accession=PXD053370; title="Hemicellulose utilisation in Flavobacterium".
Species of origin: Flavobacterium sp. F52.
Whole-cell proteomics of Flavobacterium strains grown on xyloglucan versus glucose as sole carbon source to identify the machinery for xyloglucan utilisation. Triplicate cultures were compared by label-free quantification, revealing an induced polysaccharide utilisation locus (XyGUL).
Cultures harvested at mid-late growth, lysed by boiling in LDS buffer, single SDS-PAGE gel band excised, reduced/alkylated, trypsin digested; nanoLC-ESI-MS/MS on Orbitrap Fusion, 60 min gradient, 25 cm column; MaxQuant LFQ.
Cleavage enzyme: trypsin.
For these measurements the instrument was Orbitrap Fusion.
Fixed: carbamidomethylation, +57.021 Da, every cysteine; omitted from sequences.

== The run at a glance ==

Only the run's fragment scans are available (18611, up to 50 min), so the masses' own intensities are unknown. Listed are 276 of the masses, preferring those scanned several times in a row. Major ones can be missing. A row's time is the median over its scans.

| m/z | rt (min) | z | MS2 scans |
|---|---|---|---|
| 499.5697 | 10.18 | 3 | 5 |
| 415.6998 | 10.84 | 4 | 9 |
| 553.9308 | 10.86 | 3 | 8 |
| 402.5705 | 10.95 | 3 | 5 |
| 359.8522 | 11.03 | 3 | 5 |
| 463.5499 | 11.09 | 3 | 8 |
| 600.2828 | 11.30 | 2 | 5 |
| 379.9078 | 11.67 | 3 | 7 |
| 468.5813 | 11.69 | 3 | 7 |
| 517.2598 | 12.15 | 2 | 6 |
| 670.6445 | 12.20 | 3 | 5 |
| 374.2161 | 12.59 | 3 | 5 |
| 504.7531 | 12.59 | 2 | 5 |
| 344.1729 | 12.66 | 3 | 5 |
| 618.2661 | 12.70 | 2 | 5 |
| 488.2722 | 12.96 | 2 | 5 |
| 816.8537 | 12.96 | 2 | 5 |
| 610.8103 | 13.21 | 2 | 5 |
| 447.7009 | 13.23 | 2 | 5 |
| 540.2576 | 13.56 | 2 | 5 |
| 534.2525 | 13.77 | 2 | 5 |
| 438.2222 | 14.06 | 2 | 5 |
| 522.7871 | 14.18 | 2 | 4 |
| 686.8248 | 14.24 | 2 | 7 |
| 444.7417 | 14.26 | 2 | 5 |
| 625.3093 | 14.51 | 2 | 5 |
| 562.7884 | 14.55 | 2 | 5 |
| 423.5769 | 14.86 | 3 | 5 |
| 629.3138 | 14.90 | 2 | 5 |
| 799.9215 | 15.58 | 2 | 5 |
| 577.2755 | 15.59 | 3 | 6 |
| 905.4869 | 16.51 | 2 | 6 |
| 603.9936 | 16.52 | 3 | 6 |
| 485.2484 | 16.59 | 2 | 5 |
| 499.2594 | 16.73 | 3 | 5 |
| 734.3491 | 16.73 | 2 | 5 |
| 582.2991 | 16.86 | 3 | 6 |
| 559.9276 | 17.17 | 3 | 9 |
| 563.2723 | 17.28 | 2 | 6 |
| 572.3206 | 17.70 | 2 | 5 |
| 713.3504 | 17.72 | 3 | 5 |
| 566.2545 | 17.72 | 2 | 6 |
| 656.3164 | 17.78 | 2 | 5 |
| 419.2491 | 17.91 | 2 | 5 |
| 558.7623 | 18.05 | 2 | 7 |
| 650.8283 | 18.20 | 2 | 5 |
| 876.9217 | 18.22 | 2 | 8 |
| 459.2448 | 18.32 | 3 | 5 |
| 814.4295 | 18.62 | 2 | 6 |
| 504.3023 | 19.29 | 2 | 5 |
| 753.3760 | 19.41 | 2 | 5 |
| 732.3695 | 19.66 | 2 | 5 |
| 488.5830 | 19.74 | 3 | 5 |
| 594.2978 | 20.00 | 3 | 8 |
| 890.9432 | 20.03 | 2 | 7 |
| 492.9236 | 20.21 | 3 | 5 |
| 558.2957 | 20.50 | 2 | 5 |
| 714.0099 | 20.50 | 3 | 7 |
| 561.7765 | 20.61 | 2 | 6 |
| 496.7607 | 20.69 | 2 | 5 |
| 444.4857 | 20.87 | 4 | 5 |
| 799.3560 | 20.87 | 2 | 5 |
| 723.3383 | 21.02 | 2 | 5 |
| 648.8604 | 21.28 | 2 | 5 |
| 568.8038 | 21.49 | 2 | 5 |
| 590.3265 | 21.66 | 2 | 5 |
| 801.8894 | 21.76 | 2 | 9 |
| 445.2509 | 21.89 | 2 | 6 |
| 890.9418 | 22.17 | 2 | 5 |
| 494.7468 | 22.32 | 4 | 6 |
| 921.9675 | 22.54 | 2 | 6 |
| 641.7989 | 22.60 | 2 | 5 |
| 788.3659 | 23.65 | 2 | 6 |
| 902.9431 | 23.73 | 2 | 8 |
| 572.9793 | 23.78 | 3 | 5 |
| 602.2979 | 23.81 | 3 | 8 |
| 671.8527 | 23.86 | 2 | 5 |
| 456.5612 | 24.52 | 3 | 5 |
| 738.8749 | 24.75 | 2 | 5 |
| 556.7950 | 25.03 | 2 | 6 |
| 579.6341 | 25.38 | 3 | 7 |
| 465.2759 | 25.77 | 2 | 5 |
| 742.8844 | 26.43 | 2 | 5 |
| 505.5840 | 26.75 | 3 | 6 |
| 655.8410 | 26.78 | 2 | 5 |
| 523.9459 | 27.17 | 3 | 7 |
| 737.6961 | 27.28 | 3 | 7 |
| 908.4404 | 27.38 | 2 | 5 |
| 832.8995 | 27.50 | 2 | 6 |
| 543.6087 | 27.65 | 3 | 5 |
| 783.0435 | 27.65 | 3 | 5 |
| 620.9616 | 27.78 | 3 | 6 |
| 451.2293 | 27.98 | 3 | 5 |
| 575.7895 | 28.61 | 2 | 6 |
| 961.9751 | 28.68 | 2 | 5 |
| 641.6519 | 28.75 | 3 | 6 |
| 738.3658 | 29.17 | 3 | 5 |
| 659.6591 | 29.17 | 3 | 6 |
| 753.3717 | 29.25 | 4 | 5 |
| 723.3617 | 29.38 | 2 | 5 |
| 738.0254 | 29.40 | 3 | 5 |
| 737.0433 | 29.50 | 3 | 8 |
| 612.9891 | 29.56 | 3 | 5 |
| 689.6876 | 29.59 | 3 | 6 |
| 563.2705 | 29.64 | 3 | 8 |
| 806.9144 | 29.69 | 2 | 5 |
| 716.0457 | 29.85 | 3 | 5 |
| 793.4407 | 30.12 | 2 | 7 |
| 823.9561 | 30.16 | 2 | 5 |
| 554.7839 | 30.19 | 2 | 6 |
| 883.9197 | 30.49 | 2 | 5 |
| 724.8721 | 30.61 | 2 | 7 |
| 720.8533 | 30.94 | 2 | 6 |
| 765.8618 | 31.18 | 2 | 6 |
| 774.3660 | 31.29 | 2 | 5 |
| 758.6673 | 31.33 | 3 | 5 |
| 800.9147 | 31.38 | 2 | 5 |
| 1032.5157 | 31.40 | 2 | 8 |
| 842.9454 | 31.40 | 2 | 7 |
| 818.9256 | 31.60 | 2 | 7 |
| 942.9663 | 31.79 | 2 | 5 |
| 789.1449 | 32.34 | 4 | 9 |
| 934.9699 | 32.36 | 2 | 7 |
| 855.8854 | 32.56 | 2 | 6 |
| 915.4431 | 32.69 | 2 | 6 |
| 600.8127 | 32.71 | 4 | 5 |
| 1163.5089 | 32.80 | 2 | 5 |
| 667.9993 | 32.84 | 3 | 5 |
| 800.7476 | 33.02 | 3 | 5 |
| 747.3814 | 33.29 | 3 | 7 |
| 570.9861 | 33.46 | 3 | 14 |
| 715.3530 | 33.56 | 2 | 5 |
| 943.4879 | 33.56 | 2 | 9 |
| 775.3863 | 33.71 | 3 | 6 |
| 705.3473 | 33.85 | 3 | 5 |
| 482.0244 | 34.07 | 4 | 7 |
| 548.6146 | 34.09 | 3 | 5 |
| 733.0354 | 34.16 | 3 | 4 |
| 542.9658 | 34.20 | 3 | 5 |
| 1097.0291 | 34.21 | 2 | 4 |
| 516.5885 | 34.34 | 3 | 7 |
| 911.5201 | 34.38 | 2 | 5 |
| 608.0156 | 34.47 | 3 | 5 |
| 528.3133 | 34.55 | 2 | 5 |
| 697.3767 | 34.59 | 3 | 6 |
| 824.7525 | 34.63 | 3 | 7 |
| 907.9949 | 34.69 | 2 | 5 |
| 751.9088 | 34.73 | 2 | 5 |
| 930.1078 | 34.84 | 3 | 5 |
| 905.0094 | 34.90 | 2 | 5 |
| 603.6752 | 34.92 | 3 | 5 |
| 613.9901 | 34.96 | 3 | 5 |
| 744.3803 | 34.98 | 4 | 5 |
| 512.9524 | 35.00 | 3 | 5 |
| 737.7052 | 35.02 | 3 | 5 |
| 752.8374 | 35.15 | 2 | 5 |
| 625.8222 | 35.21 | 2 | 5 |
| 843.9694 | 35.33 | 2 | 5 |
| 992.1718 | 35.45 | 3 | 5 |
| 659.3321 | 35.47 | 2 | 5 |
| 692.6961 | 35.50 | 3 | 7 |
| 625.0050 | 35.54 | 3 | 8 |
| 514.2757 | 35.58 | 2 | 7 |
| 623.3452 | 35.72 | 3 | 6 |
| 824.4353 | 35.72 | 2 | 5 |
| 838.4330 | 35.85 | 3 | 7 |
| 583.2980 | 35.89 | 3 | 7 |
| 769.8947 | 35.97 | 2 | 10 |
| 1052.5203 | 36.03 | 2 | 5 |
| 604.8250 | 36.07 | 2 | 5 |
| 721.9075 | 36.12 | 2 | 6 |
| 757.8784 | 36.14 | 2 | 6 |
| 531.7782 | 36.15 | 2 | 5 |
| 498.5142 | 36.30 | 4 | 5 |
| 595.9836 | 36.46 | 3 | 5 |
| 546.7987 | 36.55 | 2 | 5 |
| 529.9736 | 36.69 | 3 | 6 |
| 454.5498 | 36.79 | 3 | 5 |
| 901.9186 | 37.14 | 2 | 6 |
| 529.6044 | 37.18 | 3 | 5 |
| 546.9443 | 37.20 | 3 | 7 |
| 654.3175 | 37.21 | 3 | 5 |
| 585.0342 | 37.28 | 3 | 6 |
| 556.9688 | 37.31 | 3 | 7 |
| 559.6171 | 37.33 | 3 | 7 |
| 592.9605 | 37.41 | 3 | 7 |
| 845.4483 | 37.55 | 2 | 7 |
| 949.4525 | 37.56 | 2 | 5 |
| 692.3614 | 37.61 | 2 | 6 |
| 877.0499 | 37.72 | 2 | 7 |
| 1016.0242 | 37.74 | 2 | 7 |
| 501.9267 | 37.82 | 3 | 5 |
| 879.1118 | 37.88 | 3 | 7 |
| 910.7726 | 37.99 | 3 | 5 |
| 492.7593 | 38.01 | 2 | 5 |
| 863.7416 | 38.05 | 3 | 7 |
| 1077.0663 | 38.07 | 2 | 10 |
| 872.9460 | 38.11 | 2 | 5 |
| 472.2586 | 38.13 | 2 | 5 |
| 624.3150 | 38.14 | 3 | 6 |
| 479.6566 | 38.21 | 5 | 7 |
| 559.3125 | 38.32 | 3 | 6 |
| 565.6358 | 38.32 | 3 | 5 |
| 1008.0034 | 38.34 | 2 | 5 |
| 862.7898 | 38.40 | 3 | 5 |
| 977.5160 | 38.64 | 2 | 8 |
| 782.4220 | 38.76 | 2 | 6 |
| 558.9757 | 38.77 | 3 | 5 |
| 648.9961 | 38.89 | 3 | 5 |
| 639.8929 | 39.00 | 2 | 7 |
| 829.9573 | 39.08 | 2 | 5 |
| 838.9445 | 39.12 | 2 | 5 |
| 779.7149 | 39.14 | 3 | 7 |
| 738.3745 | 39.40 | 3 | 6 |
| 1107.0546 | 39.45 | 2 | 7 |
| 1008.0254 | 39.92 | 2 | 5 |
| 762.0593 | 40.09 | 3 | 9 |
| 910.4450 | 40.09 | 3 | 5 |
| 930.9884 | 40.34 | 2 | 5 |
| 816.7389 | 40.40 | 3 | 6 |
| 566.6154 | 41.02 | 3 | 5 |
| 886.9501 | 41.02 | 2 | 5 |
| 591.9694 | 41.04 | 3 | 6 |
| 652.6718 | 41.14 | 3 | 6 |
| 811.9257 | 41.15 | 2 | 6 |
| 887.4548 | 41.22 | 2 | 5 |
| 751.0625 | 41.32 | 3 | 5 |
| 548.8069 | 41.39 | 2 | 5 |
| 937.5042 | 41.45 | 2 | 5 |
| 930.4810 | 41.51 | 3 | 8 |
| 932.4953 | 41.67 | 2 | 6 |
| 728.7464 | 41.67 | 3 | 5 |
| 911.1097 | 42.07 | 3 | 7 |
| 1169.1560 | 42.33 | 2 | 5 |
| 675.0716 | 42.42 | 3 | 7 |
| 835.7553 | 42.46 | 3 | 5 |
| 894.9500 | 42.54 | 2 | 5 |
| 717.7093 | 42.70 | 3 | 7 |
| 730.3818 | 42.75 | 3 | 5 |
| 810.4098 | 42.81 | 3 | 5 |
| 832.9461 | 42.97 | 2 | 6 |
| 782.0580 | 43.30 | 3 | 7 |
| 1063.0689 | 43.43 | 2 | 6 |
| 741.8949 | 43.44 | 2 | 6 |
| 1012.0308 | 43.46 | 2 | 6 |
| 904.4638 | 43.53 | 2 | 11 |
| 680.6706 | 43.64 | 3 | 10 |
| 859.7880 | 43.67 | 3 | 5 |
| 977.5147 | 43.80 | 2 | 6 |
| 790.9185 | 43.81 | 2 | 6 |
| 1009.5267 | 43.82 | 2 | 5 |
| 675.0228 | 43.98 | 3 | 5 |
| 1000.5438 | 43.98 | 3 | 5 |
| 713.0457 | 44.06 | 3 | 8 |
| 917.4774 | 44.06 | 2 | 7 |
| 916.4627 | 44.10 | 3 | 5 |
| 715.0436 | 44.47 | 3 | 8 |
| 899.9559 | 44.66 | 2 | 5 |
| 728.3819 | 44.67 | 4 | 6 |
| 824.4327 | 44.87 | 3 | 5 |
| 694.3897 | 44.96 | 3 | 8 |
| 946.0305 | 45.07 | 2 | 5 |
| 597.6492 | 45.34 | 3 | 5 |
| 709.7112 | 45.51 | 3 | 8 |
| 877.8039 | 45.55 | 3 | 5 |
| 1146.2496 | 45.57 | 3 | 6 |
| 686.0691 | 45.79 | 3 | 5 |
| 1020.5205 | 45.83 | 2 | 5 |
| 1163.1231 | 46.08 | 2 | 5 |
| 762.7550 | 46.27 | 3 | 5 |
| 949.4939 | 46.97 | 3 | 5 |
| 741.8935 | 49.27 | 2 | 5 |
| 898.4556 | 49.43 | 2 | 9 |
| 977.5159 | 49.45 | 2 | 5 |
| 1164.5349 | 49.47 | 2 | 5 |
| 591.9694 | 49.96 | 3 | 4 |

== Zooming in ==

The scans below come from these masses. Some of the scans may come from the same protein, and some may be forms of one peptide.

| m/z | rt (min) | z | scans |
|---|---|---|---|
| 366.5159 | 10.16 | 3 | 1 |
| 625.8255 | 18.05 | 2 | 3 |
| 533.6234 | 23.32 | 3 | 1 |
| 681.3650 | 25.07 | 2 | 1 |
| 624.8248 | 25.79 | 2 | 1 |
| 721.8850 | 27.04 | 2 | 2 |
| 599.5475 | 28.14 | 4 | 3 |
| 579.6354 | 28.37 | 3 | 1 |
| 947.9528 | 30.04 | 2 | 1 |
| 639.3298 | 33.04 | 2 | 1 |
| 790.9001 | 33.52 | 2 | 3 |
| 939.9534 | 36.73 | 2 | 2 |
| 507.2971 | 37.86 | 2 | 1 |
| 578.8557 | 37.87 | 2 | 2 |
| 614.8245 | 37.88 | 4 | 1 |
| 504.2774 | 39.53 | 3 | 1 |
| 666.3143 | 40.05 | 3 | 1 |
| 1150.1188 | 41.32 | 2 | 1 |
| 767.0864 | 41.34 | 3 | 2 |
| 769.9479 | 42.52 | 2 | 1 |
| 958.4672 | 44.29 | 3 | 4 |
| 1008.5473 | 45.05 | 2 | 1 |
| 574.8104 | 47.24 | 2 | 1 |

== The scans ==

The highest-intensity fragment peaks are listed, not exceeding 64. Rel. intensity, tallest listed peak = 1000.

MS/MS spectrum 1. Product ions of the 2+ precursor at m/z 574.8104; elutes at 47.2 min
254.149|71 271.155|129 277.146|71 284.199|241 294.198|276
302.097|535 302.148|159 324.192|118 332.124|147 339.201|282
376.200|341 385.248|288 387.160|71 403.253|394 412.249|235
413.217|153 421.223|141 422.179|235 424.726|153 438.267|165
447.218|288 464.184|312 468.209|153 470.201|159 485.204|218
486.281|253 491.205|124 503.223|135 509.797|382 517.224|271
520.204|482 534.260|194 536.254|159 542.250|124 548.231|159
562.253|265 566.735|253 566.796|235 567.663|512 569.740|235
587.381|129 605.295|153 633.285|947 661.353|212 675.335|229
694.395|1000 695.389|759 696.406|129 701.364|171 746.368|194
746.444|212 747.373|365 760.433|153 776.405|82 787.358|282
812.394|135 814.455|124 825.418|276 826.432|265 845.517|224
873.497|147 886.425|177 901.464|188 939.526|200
Peak identities:
m/z 302.10: b3
m/z 403.25: y4
m/z 562.25: b5
m/z 605.30: a6
m/z 633.29: b6
m/z 746.37: b7
Leading candidate: ADDFLAIVTAL
Probability correct: 45%
Next best: ADDFLAIVTAI (confidence 45%)
Source protein: Triosephosphate isomerase (tpiA, A0ABY0LFS2, Flavobacterium anhuiense)

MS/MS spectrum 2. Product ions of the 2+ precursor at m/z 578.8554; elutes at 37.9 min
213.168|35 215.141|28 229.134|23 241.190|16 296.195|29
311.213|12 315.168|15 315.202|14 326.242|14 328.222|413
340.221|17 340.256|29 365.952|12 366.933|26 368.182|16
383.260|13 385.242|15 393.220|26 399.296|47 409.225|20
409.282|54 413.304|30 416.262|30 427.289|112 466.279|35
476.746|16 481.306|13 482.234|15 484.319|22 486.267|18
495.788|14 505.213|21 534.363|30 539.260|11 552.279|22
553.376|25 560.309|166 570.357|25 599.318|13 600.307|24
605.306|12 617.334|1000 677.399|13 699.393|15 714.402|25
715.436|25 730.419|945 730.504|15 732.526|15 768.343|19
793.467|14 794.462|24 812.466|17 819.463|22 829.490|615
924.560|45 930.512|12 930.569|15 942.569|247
Peak identities:
m/z 215.14: b2
m/z 229.13: y2-NH3
m/z 326.24: int(LLV)
m/z 328.22: b3
m/z 399.30: a4
m/z 409.28: b4-H2O
m/z 416.26: y4
m/z 427.29: b4
m/z 486.27: y5-NH3
m/z 560.31: y6
m/z 599.32: y7-H2O
m/z 600.31: y7-NH3
m/z 617.33: y7
m/z 730.42: y8
m/z 812.47: y9-NH3
m/z 829.49: y9
m/z 924.56: y10-H2O
m/z 942.57: y10
Leading candidate: TLLVLGGSLGAR
Probability correct: 99%
Source protein: UDP-N-acetylglucosamine--N-acetylmuramyl-(pentapeptide) pyrophosphoryl-undecaprenol N-acetylglucosamine transferase (murG, A0A444W1I2, Flavobacterium anhuiense)

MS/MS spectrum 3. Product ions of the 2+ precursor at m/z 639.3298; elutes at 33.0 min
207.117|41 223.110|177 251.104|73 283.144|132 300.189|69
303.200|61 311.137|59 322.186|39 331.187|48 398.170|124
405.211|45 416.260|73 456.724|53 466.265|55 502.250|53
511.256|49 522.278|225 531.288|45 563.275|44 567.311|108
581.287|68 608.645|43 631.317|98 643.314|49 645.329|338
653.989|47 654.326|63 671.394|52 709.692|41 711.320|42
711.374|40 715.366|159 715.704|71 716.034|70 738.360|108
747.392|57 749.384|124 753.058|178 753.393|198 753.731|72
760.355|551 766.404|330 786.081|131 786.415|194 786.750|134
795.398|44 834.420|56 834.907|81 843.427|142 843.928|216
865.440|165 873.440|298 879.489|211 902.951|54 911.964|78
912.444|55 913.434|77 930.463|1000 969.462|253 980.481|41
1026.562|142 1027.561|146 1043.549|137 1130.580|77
Peak identities:
m/z 405.21: b4
m/z 416.26: y3
m/z 456.72: y8-H2O++
m/z 522.28: y9++
m/z 531.29: y4
m/z 645.33: y5
m/z 760.36: y6
m/z 873.44: y7
m/z 912.44: y8-H2O
m/z 913.43: y8-NH3
m/z 930.46: y8
m/z 1043.55: y9
m/z 1130.58: y10
Leading candidate: FSIGLDNDIQR
Probability correct: 99%
Source protein: Cystathionine gamma-lyase (mccB, A0AAC9CZ06, Flavobacterium anhuiense)

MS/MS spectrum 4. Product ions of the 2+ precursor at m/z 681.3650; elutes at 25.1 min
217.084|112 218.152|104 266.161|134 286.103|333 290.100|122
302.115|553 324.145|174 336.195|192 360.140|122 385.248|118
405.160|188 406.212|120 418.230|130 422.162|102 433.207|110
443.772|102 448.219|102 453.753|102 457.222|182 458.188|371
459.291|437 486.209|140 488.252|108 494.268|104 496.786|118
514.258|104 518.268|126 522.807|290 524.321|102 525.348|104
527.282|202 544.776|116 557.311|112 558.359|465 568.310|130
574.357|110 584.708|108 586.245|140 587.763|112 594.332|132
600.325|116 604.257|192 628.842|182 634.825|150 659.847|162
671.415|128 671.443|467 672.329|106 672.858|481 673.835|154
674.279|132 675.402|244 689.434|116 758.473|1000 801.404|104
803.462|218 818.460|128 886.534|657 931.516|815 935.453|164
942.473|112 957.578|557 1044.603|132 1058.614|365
Peak identities:
m/z 218.15: y2
m/z 286.10: b3-H2O
m/z 405.16: b4
m/z 443.77: y8++
m/z 458.19: b5-H2O
m/z 459.29: y4
m/z 558.36: y5
m/z 586.25: b6-H2O
m/z 594.33: y11++
m/z 604.26: b6
m/z 628.84: y12-H2O++
m/z 671.44: y6
m/z 672.86: parent-NH3++
m/z 758.47: y7
m/z 886.53: y8
m/z 957.58: y9
m/z 1058.61: y10
Leading candidate: SSETAQSLVLQAK
Probability correct: 85%
Next best: SSETAQSLVIQAK (confidence 15%)
Source protein: Replicative DNA helicase (NU08_3304, A0A444VVP9, Flavobacterium anhuiense)
Likely interfering peptide: STMIGAQTSIVQK, charge 2, m/z 682.36; its peaks: b4 433.21, y5 574.36, y6 675.40, y7 803.46, y9 931.52, y10 1044.60

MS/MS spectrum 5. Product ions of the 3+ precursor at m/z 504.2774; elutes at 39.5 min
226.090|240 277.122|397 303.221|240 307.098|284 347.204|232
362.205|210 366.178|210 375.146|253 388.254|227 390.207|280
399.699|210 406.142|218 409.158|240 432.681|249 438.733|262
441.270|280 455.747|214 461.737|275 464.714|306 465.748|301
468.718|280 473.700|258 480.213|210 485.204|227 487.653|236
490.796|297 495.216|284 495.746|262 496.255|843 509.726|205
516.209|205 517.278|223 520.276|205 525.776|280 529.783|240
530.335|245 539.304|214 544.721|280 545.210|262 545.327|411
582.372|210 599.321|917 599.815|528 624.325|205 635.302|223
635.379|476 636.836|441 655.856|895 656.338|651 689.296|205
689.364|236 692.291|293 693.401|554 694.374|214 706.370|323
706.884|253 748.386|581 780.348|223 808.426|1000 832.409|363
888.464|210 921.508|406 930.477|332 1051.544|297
Peak identities:
m/z 347.20: y5++
m/z 362.21: int(TLF)
m/z 525.78: y8++
m/z 530.34: y4
m/z 599.32: y9++
m/z 655.86: y10++
m/z 693.40: y5
m/z 706.37: y11++
m/z 808.43: y6
m/z 921.51: y7
Leading candidate: VTLFELDYLNRK
Probability correct: 99%

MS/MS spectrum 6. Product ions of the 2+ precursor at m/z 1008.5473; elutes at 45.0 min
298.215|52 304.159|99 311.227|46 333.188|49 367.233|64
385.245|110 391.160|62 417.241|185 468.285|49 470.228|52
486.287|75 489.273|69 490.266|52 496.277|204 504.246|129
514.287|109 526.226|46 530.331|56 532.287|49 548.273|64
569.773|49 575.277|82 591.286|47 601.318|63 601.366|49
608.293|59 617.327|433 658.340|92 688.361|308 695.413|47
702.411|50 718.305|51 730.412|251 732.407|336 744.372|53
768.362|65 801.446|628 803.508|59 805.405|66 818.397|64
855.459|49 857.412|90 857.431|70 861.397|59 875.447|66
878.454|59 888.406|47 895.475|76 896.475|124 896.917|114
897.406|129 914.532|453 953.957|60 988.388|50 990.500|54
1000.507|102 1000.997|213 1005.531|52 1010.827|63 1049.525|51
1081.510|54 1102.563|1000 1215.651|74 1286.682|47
Peak identities:
m/z 298.22: int(IAI)
m/z 333.19: y3
m/z 391.16: int(DFQ)
m/z 489.27: b4
m/z 504.25: int(IDFQ)
m/z 548.27: y6
m/z 617.33: b5
m/z 730.41: b6
m/z 732.41: y8
m/z 801.45: b7
m/z 895.48: y17++
m/z 914.53: b8
m/z 1005.53: y10
m/z 1102.56: y11
m/z 1215.65: y12
m/z 1286.68: y13
Leading candidate: LIDFQIAIPSWALGTGGTR
Probability correct: 99%
Source protein: Xylose isomerase (BB050_03247, A0AAC9GKK7, Flavobacterium anhuiense)

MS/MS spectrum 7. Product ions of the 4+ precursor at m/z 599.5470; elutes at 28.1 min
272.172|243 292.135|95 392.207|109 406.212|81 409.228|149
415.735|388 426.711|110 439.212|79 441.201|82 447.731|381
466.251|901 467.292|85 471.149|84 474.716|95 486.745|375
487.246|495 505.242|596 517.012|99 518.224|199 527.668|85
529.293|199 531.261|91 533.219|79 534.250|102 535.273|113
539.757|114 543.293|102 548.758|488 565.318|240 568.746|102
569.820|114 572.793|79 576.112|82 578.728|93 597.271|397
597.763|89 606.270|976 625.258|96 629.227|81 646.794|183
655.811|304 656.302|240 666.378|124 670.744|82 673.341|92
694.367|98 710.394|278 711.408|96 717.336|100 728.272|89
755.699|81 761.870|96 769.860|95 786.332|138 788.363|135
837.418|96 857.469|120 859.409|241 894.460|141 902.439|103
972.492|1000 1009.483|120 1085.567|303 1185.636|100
Peak identities:
m/z 272.17: y2
m/z 392.21: y3-NH3
m/z 409.23: y3
m/z 439.21: y9-NH3++
m/z 447.73: y9++
m/z 466.25: y4
m/z 486.75: b9++
m/z 505.24: y10++
m/z 518.22: int(PSAFD)
m/z 539.76: y11-H2O++
m/z 543.29: b10++
m/z 548.76: y11++
m/z 565.32: y5
m/z 597.27: y12-H2O++
m/z 597.76: y12-NH3++
m/z 606.27: y12++
m/z 646.79: y13-H2O++
m/z 655.81: y13++
m/z 666.38: y6
m/z 710.39: b7
m/z 769.86: y15++
m/z 837.42: y8
m/z 857.47: b8
m/z 894.46: y9
m/z 972.49: b9
m/z 1009.48: y10
m/z 1085.57: b10
Leading candidate: LANRPSAFDLVDSN(deam)GGNTVGHPR
Probability correct: 99%

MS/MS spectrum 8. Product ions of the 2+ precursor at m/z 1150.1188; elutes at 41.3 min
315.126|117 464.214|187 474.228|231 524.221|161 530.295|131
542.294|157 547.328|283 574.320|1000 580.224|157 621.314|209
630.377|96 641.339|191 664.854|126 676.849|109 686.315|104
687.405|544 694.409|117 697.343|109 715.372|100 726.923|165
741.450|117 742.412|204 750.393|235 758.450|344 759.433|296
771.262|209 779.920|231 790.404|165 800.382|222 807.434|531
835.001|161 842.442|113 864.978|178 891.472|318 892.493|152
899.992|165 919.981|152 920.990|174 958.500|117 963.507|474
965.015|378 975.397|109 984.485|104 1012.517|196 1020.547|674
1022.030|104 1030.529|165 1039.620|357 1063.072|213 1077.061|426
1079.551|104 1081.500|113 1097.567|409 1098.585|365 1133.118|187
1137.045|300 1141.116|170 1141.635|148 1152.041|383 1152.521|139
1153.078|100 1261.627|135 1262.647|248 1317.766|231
Peak identities:
m/z 574.32: y5
m/z 687.41: y6
m/z 715.37: b8-H2O
m/z 726.92: y13++
m/z 758.45: y7
m/z 790.40: b9
m/z 891.47: y18++
m/z 919.98: y19++
m/z 963.51: y20++
m/z 984.49: b11
m/z 1020.55: b21++
m/z 1039.62: y10
m/z 1077.06: b22++
m/z 1079.55: b12-H2O
m/z 1097.57: b12
m/z 1141.12: parent-H2O++
m/z 1141.64: parent-NH3++
Leading candidate: FILSGGGTGGHIYPAIAIANELK
Probability correct: 85%
Next best: FIISGGGTGGHIYPAIAIANEIK (confidence 15%)
Source protein: UDP-N-acetylglucosamine--N-acetylmuramyl-(pentapeptide) pyrophosphoryl-undecaprenol N-acetylglucosamine transferase (murG, A0A444W1I2, Flavobacterium anhuiense)

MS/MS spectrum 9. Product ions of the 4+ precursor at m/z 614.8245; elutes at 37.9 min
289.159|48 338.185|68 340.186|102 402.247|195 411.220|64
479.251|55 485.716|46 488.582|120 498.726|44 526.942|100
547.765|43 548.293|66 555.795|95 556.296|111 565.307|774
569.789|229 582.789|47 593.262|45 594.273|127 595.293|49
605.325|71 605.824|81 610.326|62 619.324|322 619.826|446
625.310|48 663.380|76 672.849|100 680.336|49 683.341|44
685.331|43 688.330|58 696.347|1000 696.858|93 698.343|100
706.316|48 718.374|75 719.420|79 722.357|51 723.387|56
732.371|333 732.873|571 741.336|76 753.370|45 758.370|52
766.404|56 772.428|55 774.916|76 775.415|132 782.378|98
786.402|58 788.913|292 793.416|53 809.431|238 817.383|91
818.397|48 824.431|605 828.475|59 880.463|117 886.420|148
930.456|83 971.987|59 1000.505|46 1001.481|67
Peak identities:
m/z 289.16: y2
m/z 340.19: int(PEI)
m/z 402.25: y3
m/z 411.22: int(PEIA)
m/z 488.58: b13+++
m/z 565.31: y4
m/z 569.79: b10++
m/z 610.33: y10++
m/z 619.32: b11++
m/z 619.83: b11++ M+1
m/z 696.35: y5
m/z 723.39: b19+++
m/z 732.37: b13++
m/z 732.87: b13++ M+1
m/z 788.91: b14++
m/z 809.43: y6
m/z 824.43: b15++
m/z 880.46: y7
Leading candidate: LAVHLSHNEHVPEIAIMYLNR
Probability correct: 90%

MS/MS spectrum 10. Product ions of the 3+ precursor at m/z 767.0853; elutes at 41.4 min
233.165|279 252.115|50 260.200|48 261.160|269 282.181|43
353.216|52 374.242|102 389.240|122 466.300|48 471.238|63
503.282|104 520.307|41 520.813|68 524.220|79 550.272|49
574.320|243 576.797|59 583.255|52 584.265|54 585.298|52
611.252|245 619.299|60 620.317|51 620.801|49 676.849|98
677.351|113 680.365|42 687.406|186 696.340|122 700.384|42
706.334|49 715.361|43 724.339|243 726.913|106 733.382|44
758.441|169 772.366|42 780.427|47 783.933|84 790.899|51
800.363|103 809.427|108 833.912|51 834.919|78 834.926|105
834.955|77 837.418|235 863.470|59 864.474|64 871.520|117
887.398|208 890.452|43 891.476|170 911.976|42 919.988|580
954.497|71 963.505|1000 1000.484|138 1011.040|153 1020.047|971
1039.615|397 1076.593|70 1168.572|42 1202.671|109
The same neutral mass as scan 8, at another charge and at about the same time. Recurring here: scan 8's y5, y6, y7, y10, y13++, y18++, y19++ and y20++.
Peak identities:
m/z 233.17: a2
m/z 260.20: y2
m/z 261.16: b2
m/z 282.18: int(PAI)
m/z 353.22: int(PAIA)
m/z 374.24: b3
m/z 389.24: y3
m/z 466.30: int(PAIAI)
m/z 471.24: int(GHIY)
m/z 503.28: y4
m/z 520.31: y10++
m/z 574.32: y5
m/z 680.37: y21+++
m/z 687.41: y6
m/z 726.91: y13++
m/z 733.38: b8
m/z 758.44: y7
m/z 783.93: y15++
m/z 863.47: b18++
m/z 871.52: y8
m/z 891.48: y18++
m/z 919.99: y19++
m/z 954.50: y20-H2O++
m/z 963.51: y20++
m/z 1011.04: y21-H2O++
m/z 1020.05: y21++
m/z 1039.62: y10
m/z 1076.59: y22++
m/z 1202.67: y11
Leading candidate: FILSGGGTGGHIYPAIAIANELK
Probability correct: 85%
Next best: FIISGGGTGGHIYPAIAIANEIK (confidence 15%)
Source protein: UDP-N-acetylglucosamine--N-acetylmuramyl-(pentapeptide) pyrophosphoryl-undecaprenol N-acetylglucosamine transferase (murG, A0A444W1I2, Flavobacterium anhuiense)

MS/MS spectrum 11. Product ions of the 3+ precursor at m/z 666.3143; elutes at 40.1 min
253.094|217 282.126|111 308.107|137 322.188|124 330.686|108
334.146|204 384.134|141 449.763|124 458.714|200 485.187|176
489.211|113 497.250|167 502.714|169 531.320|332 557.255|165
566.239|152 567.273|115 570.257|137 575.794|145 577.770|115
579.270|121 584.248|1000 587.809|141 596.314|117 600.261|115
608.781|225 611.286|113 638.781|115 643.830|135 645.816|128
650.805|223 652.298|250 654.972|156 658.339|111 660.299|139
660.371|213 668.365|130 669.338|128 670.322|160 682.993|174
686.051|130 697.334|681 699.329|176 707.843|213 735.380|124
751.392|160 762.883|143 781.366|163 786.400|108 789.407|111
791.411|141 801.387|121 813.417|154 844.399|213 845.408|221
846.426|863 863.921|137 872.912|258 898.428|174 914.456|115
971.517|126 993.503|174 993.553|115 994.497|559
Peak identities:
m/z 253.09: b2
m/z 308.11: int(FC)
m/z 330.69: y5++
m/z 384.13: b3
m/z 485.19: b4
m/z 497.25: y8++
m/z 502.71: b8++
m/z 531.32: y4
m/z 566.24: b5-H2O
m/z 584.25: b5
m/z 650.81: y10++
m/z 660.30: parent-H2O+++
m/z 660.37: y5
m/z 669.34: a6
m/z 697.33: b6
m/z 789.41: y6
m/z 844.40: b7
m/z 845.41: b14-H2O++
m/z 846.43: y7
m/z 863.92: y14-H2O++
m/z 872.91: y14++
m/z 993.50: y8
Leading candidate: HDMTVIFCFGEELKDR
Probability correct: 99%
Source protein: Triosephosphate isomerase (tpiA, A0ABY0LFS2, Flavobacterium anhuiense)

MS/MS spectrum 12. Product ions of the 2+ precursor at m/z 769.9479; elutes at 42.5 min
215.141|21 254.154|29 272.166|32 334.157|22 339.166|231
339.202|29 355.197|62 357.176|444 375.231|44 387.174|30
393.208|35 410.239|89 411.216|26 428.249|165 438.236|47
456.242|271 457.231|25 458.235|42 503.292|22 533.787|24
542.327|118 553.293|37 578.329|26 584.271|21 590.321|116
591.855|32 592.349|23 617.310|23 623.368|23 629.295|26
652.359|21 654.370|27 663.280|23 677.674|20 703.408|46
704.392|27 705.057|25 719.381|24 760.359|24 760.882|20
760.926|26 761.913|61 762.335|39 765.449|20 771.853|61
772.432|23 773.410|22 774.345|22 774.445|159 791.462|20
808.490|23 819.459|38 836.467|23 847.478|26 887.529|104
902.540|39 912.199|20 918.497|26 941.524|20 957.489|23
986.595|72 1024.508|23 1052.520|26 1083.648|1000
Peak identities:
m/z 215.14: a2
m/z 339.17: b3-H2O
m/z 357.18: b3
m/z 375.23: y3
m/z 410.24: int(NVPV)
m/z 428.25: a4
m/z 438.24: b4-H2O
m/z 456.24: b4
m/z 503.29: y4
m/z 542.33: y10++
m/z 553.29: b5
m/z 590.32: y5
m/z 591.86: y11++
m/z 652.36: b6
m/z 703.41: y6
m/z 765.45: b7
m/z 774.45: y7
m/z 819.46: b8-NH3
m/z 887.53: y8
m/z 986.60: y9
m/z 1083.65: y10
Leading candidate: ELNVPVIALSQLSR
Probability correct: 99%
Source protein: Replicative DNA helicase (NU08_3304, A0A444VVP9, Flavobacterium anhuiense)

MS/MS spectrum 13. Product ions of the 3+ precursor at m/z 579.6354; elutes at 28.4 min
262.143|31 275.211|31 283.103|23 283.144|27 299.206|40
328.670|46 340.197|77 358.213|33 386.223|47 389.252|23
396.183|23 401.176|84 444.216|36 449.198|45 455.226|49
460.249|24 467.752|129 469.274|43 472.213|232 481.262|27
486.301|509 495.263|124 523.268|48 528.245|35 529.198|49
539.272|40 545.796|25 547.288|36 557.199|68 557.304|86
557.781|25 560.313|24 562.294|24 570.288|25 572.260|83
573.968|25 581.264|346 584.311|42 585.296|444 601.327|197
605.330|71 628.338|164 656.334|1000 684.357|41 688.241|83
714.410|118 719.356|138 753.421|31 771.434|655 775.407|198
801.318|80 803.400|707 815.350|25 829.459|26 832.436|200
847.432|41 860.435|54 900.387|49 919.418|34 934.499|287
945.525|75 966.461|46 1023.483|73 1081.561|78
Peak identities:
m/z 275.21: y2
m/z 328.67: b6++
m/z 340.20: int(PNK)
m/z 386.22: y7++
m/z 389.25: y3
m/z 401.18: b3
m/z 444.22: a4
m/z 449.20: int(YGLD)
m/z 455.23: int(DPNK)
m/z 467.75: y8++
m/z 469.27: y4-NH3
m/z 472.21: b4
m/z 486.30: y4
m/z 557.30: a5
m/z 585.30: b5
m/z 601.33: y5
m/z 628.34: a6
m/z 656.33: b6
m/z 714.41: y6
m/z 753.42: y7-H2O
m/z 771.43: y7
m/z 775.41: a7
m/z 803.40: b7
m/z 934.50: y8
m/z 966.46: b8
m/z 1023.48: b9
m/z 1081.56: y9
Leading candidate: RDEAIAFYGLDPNKK
Probability correct: 99%
Source protein: UDP-N-acetylglucosamine--N-acetylmuramyl-(pentapeptide) pyrophosphoryl-undecaprenol N-acetylglucosamine transferase (murG, A0A444W1I2, Flavobacterium anhuiense)

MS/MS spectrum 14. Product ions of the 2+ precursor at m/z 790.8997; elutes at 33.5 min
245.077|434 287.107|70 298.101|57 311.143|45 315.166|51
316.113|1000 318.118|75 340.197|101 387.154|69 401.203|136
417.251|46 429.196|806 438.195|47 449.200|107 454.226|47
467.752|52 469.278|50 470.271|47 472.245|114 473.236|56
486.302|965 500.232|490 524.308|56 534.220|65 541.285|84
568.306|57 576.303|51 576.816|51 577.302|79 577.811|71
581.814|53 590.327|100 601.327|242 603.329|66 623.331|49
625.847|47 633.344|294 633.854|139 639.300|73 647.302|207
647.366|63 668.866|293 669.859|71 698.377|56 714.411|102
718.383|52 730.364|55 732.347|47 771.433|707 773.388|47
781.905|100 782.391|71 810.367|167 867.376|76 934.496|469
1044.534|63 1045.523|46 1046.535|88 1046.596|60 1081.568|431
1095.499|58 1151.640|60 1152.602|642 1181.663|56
Against scan 13, this peptide measures about 156.10 Da lighter. The peaks in common include that scan's y4, y5, y6, y7, y8, y8++ and y9. Shifted by that mass: that scan's b3 to 245.08 (b2 here), b4 to 316.11 (b3 here), b5 to 429.20 (b4 here), b6 to 500.23 (b5 here), b7 to 647.30 (b6 here).
Peak identities:
m/z 245.08: b2
m/z 298.10: b3-H2O
m/z 316.11: b3
m/z 340.20: int(PNK)
m/z 401.20: a4
m/z 429.20: b4
m/z 449.20: int(YGLD)
m/z 467.75: y8++
m/z 469.28: y4-NH3
m/z 486.30: y4
m/z 500.23: b5
m/z 541.29: y9++
m/z 601.33: y5
m/z 633.34: y11++
m/z 647.30: b6
m/z 668.87: y12++
m/z 714.41: y6
m/z 771.43: y7
m/z 781.91: parent-H2O++
m/z 782.39: parent-NH3++
m/z 810.37: b7
m/z 867.38: b8
m/z 934.50: y8
m/z 1081.57: y9
m/z 1095.50: b10
m/z 1152.60: y10
Leading candidate: DEAIAFYGLDPNKK
Probability correct: 99%
Source protein: UDP-N-acetylglucosamine--N-acetylmuramyl-(pentapeptide) pyrophosphoryl-undecaprenol N-acetylglucosamine transferase (murG, A0A444W1I2, Flavobacterium anhuiense)

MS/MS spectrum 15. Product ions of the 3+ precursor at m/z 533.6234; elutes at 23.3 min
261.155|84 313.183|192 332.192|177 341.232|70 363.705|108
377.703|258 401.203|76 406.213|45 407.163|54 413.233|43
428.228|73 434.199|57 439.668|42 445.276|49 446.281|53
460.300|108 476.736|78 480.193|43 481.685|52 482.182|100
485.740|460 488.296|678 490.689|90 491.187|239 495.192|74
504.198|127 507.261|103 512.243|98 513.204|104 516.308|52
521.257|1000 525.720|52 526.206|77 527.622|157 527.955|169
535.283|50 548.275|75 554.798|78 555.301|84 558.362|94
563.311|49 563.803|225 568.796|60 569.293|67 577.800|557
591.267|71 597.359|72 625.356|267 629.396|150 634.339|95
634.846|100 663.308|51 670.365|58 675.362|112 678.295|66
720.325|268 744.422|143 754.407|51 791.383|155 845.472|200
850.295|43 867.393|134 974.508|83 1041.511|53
Peak identities:
m/z 261.16: y2
m/z 313.18: b5++
m/z 332.19: y3
m/z 341.23: b3
m/z 363.71: y7-H2O++
m/z 377.70: b6++
m/z 401.20: int(TDAL)
m/z 428.23: b7++
m/z 445.28: y4
m/z 460.30: a4
m/z 476.74: b8-H2O++
m/z 485.74: b8++
m/z 488.30: b4
m/z 521.26: b9++
m/z 527.62: parent-H2O+++
m/z 527.96: parent-NH3+++
m/z 558.36: y5
m/z 568.80: b10-H2O++
m/z 569.29: b10-NH3++
m/z 577.80: b10++
m/z 597.36: a5
m/z 625.36: b5
m/z 629.40: y6
m/z 634.34: b11++
m/z 634.85: b11++ M+1
m/z 744.42: y7
m/z 754.41: b6
m/z 845.47: y8
m/z 974.51: y9
m/z 1041.51: b9
Leading candidate: RAIFHETDALIANK
Probability correct: 99%
Source protein: Triosephosphate isomerase (tpiA, A0ABY0LFS2, Flavobacterium anhuiense)

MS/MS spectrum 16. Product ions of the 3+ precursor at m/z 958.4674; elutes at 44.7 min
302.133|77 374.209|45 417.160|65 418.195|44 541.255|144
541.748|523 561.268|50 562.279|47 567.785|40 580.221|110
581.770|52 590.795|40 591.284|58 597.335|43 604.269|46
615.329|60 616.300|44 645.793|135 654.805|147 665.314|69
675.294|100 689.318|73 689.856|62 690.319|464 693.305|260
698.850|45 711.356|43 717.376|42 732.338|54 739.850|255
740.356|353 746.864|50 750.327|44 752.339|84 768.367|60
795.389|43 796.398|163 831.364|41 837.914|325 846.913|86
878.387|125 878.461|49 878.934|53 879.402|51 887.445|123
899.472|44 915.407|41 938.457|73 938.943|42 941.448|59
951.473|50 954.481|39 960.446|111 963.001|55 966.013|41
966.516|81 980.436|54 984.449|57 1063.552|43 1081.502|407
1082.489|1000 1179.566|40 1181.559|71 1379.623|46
Peak identities: nothing assigned
Leading candidate: not identified
Part of the spectrum fits: TAEDYLGQTVTEAVITVPAYFNDAQR, charge 3, m/z 958.14; its peaks: b3 302.13, b4 417.16, b5 580.22, b6 693.31, b7 750.33, b8 878.39, y8 984.45, y9 1081.50, b13 1379.62

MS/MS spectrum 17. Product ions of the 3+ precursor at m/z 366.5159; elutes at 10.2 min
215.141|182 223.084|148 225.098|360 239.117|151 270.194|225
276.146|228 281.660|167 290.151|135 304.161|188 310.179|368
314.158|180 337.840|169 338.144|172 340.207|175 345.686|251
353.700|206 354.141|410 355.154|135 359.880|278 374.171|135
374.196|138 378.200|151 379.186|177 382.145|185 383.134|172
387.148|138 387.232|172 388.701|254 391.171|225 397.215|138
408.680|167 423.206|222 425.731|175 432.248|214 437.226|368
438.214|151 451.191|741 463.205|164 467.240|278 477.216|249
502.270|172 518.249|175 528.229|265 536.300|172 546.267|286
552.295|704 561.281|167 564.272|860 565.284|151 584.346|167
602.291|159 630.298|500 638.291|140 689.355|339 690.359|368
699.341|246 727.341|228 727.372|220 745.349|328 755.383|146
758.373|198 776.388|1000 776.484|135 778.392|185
Peak identities:
m/z 225.10: b2
m/z 310.18: y2
m/z 338.14: b6++
m/z 354.14: int(SHE)
m/z 388.70: y6++
m/z 391.17: b4-H2O
m/z 437.23: y7++
m/z 451.19: int(PSHE)
m/z 528.23: b5-H2O
m/z 552.30: y4
m/z 564.27: int(PSHEL)
m/z 689.36: y5
m/z 727.34: int(PSHELY)
m/z 758.37: y6-H2O
m/z 776.39: y6
Leading candidate: SHPSHELYK
Probability correct: 99%
Source protein: Cystathionine gamma-lyase (mccB, A0AAC9CZ06, Flavobacterium anhuiense)

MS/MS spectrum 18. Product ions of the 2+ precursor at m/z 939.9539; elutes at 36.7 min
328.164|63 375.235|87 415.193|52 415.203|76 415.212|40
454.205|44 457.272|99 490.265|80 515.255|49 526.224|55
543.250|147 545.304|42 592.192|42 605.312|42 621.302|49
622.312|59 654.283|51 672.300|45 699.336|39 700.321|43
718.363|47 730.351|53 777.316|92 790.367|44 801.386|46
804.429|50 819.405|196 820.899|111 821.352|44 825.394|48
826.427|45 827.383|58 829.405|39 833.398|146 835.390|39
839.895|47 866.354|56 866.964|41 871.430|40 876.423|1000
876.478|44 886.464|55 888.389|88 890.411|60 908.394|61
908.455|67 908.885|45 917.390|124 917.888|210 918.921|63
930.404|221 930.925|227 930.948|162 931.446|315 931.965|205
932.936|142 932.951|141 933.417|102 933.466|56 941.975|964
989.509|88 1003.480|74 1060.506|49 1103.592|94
Peak identities:
m/z 328.16: b3
m/z 375.24: y3
m/z 415.19: b4
m/z 454.21: b5-H2O
m/z 490.27: y4
m/z 515.26: a6
m/z 526.22: b6-NH3
m/z 543.25: b6
m/z 621.30: y5
m/z 777.32: b8
m/z 801.39: y7-H2O
m/z 819.41: y7
m/z 833.40: y16++
m/z 876.42: y8
m/z 890.41: b9
m/z 930.95: parent-H2O++
m/z 931.45: parent-NH3++
m/z 989.51: y9
m/z 1003.48: b10
m/z 1060.51: b11
Leading candidate: NVNSGASM(ox)LLGPTMDSLR
Probability correct: 99%
Source protein: Cystathionine gamma-lyase (mccB, A0AAC9CZ06, Flavobacterium anhuiense)

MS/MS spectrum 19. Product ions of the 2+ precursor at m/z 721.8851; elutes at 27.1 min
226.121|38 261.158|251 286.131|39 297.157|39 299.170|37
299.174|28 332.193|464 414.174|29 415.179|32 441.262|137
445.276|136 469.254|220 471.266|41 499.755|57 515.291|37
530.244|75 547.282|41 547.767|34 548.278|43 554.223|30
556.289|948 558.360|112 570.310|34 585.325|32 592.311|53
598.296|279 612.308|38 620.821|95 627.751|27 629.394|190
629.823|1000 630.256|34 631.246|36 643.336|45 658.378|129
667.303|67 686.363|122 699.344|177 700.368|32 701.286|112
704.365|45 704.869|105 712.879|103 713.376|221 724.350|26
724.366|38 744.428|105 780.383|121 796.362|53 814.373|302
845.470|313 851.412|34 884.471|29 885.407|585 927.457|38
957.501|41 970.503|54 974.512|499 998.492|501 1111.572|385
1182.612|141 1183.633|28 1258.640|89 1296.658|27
Against scan 15, the neutral mass is about 156.09 Da lighter. Shared peaks include scan 15's y2, y4, y5, y6, y7, y8 and y9. Moved by the same mass, divided by the ion's charge: that scan's b5 to 469.25 (b4 here), b9 to 885.41 (b8 here), b10++ to 499.76 (b9++ here), b11++ to 556.29 (b10++ here).
Peak identities:
m/z 261.16: y2
m/z 299.17: int(IAN)
m/z 332.19: b3
m/z 414.17: int(FHE)
m/z 441.26: a4
m/z 445.28: y4
m/z 469.25: b4
m/z 499.76: b9++
m/z 547.28: b10-H2O++
m/z 556.29: b10++
m/z 558.36: y5
m/z 598.30: b5
m/z 620.82: y11-H2O++
m/z 629.39: y6
m/z 629.82: y11++
m/z 686.36: y12++
m/z 699.34: b6
m/z 712.88: parent-H2O++
m/z 713.38: parent-NH3++
m/z 744.43: y7
m/z 796.36: b7-H2O
m/z 814.37: b7
m/z 845.47: y8
m/z 885.41: b8
m/z 970.50: a9
m/z 974.51: y9
m/z 998.49: b9
m/z 1111.57: b10
m/z 1182.61: b11
m/z 1258.64: y11
m/z 1296.66: b12
Leading candidate: AIFHETDALIANK
Probability correct: 99%
Source protein: Triosephosphate isomerase (tpiA, A0ABY0LFS2, Flavobacterium anhuiense)

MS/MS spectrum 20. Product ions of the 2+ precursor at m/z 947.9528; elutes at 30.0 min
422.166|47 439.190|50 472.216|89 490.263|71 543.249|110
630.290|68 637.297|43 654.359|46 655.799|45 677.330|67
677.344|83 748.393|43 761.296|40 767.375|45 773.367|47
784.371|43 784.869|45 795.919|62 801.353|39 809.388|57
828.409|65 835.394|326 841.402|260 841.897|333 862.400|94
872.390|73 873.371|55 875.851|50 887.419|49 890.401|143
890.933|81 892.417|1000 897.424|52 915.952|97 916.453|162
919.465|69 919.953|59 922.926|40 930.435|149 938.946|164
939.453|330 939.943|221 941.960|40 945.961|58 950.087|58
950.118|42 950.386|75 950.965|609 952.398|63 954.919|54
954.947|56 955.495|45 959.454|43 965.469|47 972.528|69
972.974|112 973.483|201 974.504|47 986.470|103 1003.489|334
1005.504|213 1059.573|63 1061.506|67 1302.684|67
Against scan 18, this peptide measures about 16.00 Da heavier. The peaks in common include that scan's b6, b9, b10 and y4. Shifted by that mass, divided by the ion's charge: scan 18's y5 to 637.30, y7 to 835.39, y8 to 892.42, y9 to 1005.50, y16++ to 841.40.
Peak identities:
m/z 472.22: b5
m/z 490.26: y4
m/z 543.25: b6
m/z 630.29: b7
m/z 637.30: y5
m/z 784.37: y15++
m/z 784.87: y15++ M+1
m/z 835.39: y7
m/z 841.40: y16++
m/z 841.90: y16++ M+1
m/z 872.39: b9-H2O
m/z 873.37: b9-NH3
m/z 890.40: b9
m/z 890.93: y17++
m/z 892.42: y8
m/z 915.95: parent-CH4SO++
m/z 916.45: parent-CH4SO++ M+1
m/z 938.95: parent-H2O++
m/z 939.45: parent-NH3++
m/z 986.47: b10-NH3
m/z 1003.49: b10
m/z 1005.50: y9
Leading candidate: NVNSGASM(ox)LLGPTM(ox)DSLR
Probability correct: 99%
Source protein: Cystathionine gamma-lyase (mccB, A0AAC9CZ06, Flavobacterium anhuiense)

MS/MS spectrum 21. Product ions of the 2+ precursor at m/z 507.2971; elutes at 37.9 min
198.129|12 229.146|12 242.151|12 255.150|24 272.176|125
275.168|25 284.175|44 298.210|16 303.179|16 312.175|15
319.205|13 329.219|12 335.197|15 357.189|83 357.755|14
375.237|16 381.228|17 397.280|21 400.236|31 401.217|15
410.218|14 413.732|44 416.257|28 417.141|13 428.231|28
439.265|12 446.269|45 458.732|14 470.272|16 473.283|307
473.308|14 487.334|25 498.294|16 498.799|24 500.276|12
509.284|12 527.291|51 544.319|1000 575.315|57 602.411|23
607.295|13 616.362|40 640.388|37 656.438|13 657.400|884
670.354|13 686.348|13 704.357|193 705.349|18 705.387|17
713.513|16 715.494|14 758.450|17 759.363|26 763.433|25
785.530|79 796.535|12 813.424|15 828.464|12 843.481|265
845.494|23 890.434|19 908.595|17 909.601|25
Peak identities:
m/z 303.18: y2
m/z 357.19: b3
m/z 413.73: y7-NH3++
m/z 416.26: y3
m/z 470.27: b4
m/z 473.28: y4
m/z 498.29: parent-H2O++
m/z 527.29: y5-NH3
m/z 544.32: y5
m/z 640.39: y6-NH3
m/z 657.40: y6
m/z 843.48: y7
Leading candidate: GLWIAGLQR
Probability correct: 85%
Next best: GLWIAGIQR (confidence 15%)
Source protein: UDP-N-acetylglucosamine--N-acetylmuramyl-(pentapeptide) pyrophosphoryl-undecaprenol N-acetylglucosamine transferase (murG, A0A444W1I2, Flavobacterium anhuiense)

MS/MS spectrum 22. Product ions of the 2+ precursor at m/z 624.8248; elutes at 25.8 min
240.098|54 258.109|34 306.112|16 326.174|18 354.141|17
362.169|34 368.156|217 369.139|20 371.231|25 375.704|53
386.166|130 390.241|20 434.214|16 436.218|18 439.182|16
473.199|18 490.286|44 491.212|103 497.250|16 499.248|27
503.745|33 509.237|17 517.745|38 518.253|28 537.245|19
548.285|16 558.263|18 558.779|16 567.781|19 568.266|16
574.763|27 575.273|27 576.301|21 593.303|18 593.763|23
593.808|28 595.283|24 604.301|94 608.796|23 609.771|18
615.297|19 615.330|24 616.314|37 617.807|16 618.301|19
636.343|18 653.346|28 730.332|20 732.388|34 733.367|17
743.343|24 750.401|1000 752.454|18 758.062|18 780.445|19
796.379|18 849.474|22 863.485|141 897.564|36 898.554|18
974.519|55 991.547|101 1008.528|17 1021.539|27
Peak identities:
m/z 240.10: b2-H2O
m/z 258.11: b2
m/z 362.17: int(PYT)
m/z 368.16: b3-H2O
m/z 369.14: b3-NH3
m/z 371.23: y3-H2O
m/z 375.70: y6++
m/z 386.17: b3
m/z 490.29: y4
m/z 491.21: int(PYTE)
m/z 499.25: b4
m/z 616.31: parent-NH3++
m/z 653.35: y5
m/z 732.39: y6-H2O
m/z 733.37: y6-NH3
m/z 750.40: y6
m/z 863.49: y7
m/z 974.52: y8-NH3
m/z 991.55: y8
Leading candidate: EQQIPYTEIK
Probability correct: 99%
Source protein: Ribosome maturation factor RimP (rimP, A0AAC9CZX4, Flavobacterium anhuiense)

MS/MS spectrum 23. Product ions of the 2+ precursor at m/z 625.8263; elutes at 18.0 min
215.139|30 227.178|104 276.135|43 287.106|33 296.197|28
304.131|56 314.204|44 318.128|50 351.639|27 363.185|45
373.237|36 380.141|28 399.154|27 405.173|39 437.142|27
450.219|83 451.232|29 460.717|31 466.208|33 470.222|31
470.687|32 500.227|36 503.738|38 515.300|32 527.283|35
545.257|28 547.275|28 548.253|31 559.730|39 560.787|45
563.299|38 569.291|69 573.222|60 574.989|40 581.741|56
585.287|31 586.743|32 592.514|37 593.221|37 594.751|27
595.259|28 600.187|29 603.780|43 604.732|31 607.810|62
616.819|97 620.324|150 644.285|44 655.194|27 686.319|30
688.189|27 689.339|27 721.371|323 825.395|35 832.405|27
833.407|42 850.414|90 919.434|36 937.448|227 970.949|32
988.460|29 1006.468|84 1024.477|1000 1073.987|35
Peak identities:
m/z 227.18: b2
m/z 296.20: b3-H2O
m/z 314.20: b3
m/z 318.13: int(SET)
m/z 363.19: y3
m/z 450.22: y4
m/z 460.72: y9-NH3++
m/z 503.74: y10-H2O++
m/z 563.30: y5
m/z 569.29: y11++
m/z 616.82: parent-H2O++
m/z 620.32: y6
m/z 721.37: y7
m/z 832.41: y8-H2O
m/z 850.41: y8
m/z 919.43: y9-H2O
m/z 937.45: y9
m/z 1006.47: y10-H2O
m/z 1024.48: y10
Leading candidate: LISSETGLSSEK
Probability correct: 99%
Source protein: Replicative DNA helicase (NU08_3304, A0A444VVP9, Flavobacterium anhuiense)

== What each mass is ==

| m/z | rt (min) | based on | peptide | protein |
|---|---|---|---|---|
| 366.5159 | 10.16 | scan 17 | SHPSHELYK | mccB |
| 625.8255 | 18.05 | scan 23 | LISSETGLSSEK | Replicative DNA helicase (A0A444VVP9) |
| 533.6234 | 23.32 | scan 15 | RAIFHETDALIANK | tpiA |
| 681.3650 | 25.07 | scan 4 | SSETAQSLVLQAK | Replicative DNA helicase (A0A444VVP9) |
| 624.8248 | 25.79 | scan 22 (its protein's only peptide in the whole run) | EQQIPYTEIK | rimP (rests on one peptide) |
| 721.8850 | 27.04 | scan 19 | AIFHETDALIANK | tpiA |
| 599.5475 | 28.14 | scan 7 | LANRPSAFDLVDSN(deam)GGNTVGHPR | - |
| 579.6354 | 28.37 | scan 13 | RDEAIAFYGLDPNKK | murG |
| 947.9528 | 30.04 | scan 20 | NVNSGASM(ox)LLGPTM(ox)DSLR | mccB |
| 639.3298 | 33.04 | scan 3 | FSIGLDNDIQR | mccB |
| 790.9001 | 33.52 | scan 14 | DEAIAFYGLDPNKK | murG |
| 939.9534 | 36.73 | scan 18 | NVNSGASM(ox)LLGPTMDSLR | mccB |
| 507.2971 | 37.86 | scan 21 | GLWIAGLQR | murG |
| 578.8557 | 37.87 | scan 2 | TLLVLGGSLGAR | murG |
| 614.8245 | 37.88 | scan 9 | LAVHLSHNEHVPEIAIMYLNR | - |
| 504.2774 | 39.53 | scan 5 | VTLFELDYLNRK | - |
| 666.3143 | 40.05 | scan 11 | HDMTVIFCFGEELKDR | tpiA |
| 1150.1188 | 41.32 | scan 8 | FILSGGGTGGHIYPAIAIANELK | murG |
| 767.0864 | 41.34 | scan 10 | FILSGGGTGGHIYPAIAIANELK | murG |
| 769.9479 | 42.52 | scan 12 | ELNVPVIALSQLSR | Replicative DNA helicase (A0A444VVP9) |
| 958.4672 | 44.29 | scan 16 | not assigned | - |
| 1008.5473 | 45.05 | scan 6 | LIDFQIAIPSWALGTGGTR | Xylose isomerase (A0AAC9GKK7) |
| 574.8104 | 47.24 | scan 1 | ADDFLAIVTAL (I or L uncertain) | tpiA |

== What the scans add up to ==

- Scans 1, 11, 15 and 19: 4 peptides of Triosephosphate isomerase (tpiA, A0ABY0LFS2, Flavobacterium anhuiense). These scans cover residues 99-112, 119-134 and 240-250 of its 250 residues.
- Scans 2, 8, 10, 13, 14 and 21: 5 peptides of UDP-N-acetylglucosamine--N-acetylmuramyl-(pentapeptide) pyrophosphoryl-undecaprenol N-acetylglucosamine transferase (murG, A0A444W1I2, Flavobacterium anhuiense). These scans cover residues 6-28, 59-67 and 178-204 of its 363 residues.
- Scans 3, 17, 18 and 20: 3 peptides of Cystathionine gamma-lyase (mccB, A0AAC9CZ06, Flavobacterium anhuiense). These scans cover residues 230-247, 290-298 and 375-385 of its 416 residues.
- Scans 4, 12 and 23: 3 peptides of Replicative DNA helicase (NU08_3304, A0A444VVP9, Flavobacterium anhuiense). These scans cover residues 174-186, 266-277 and 369-382 of its 514 residues.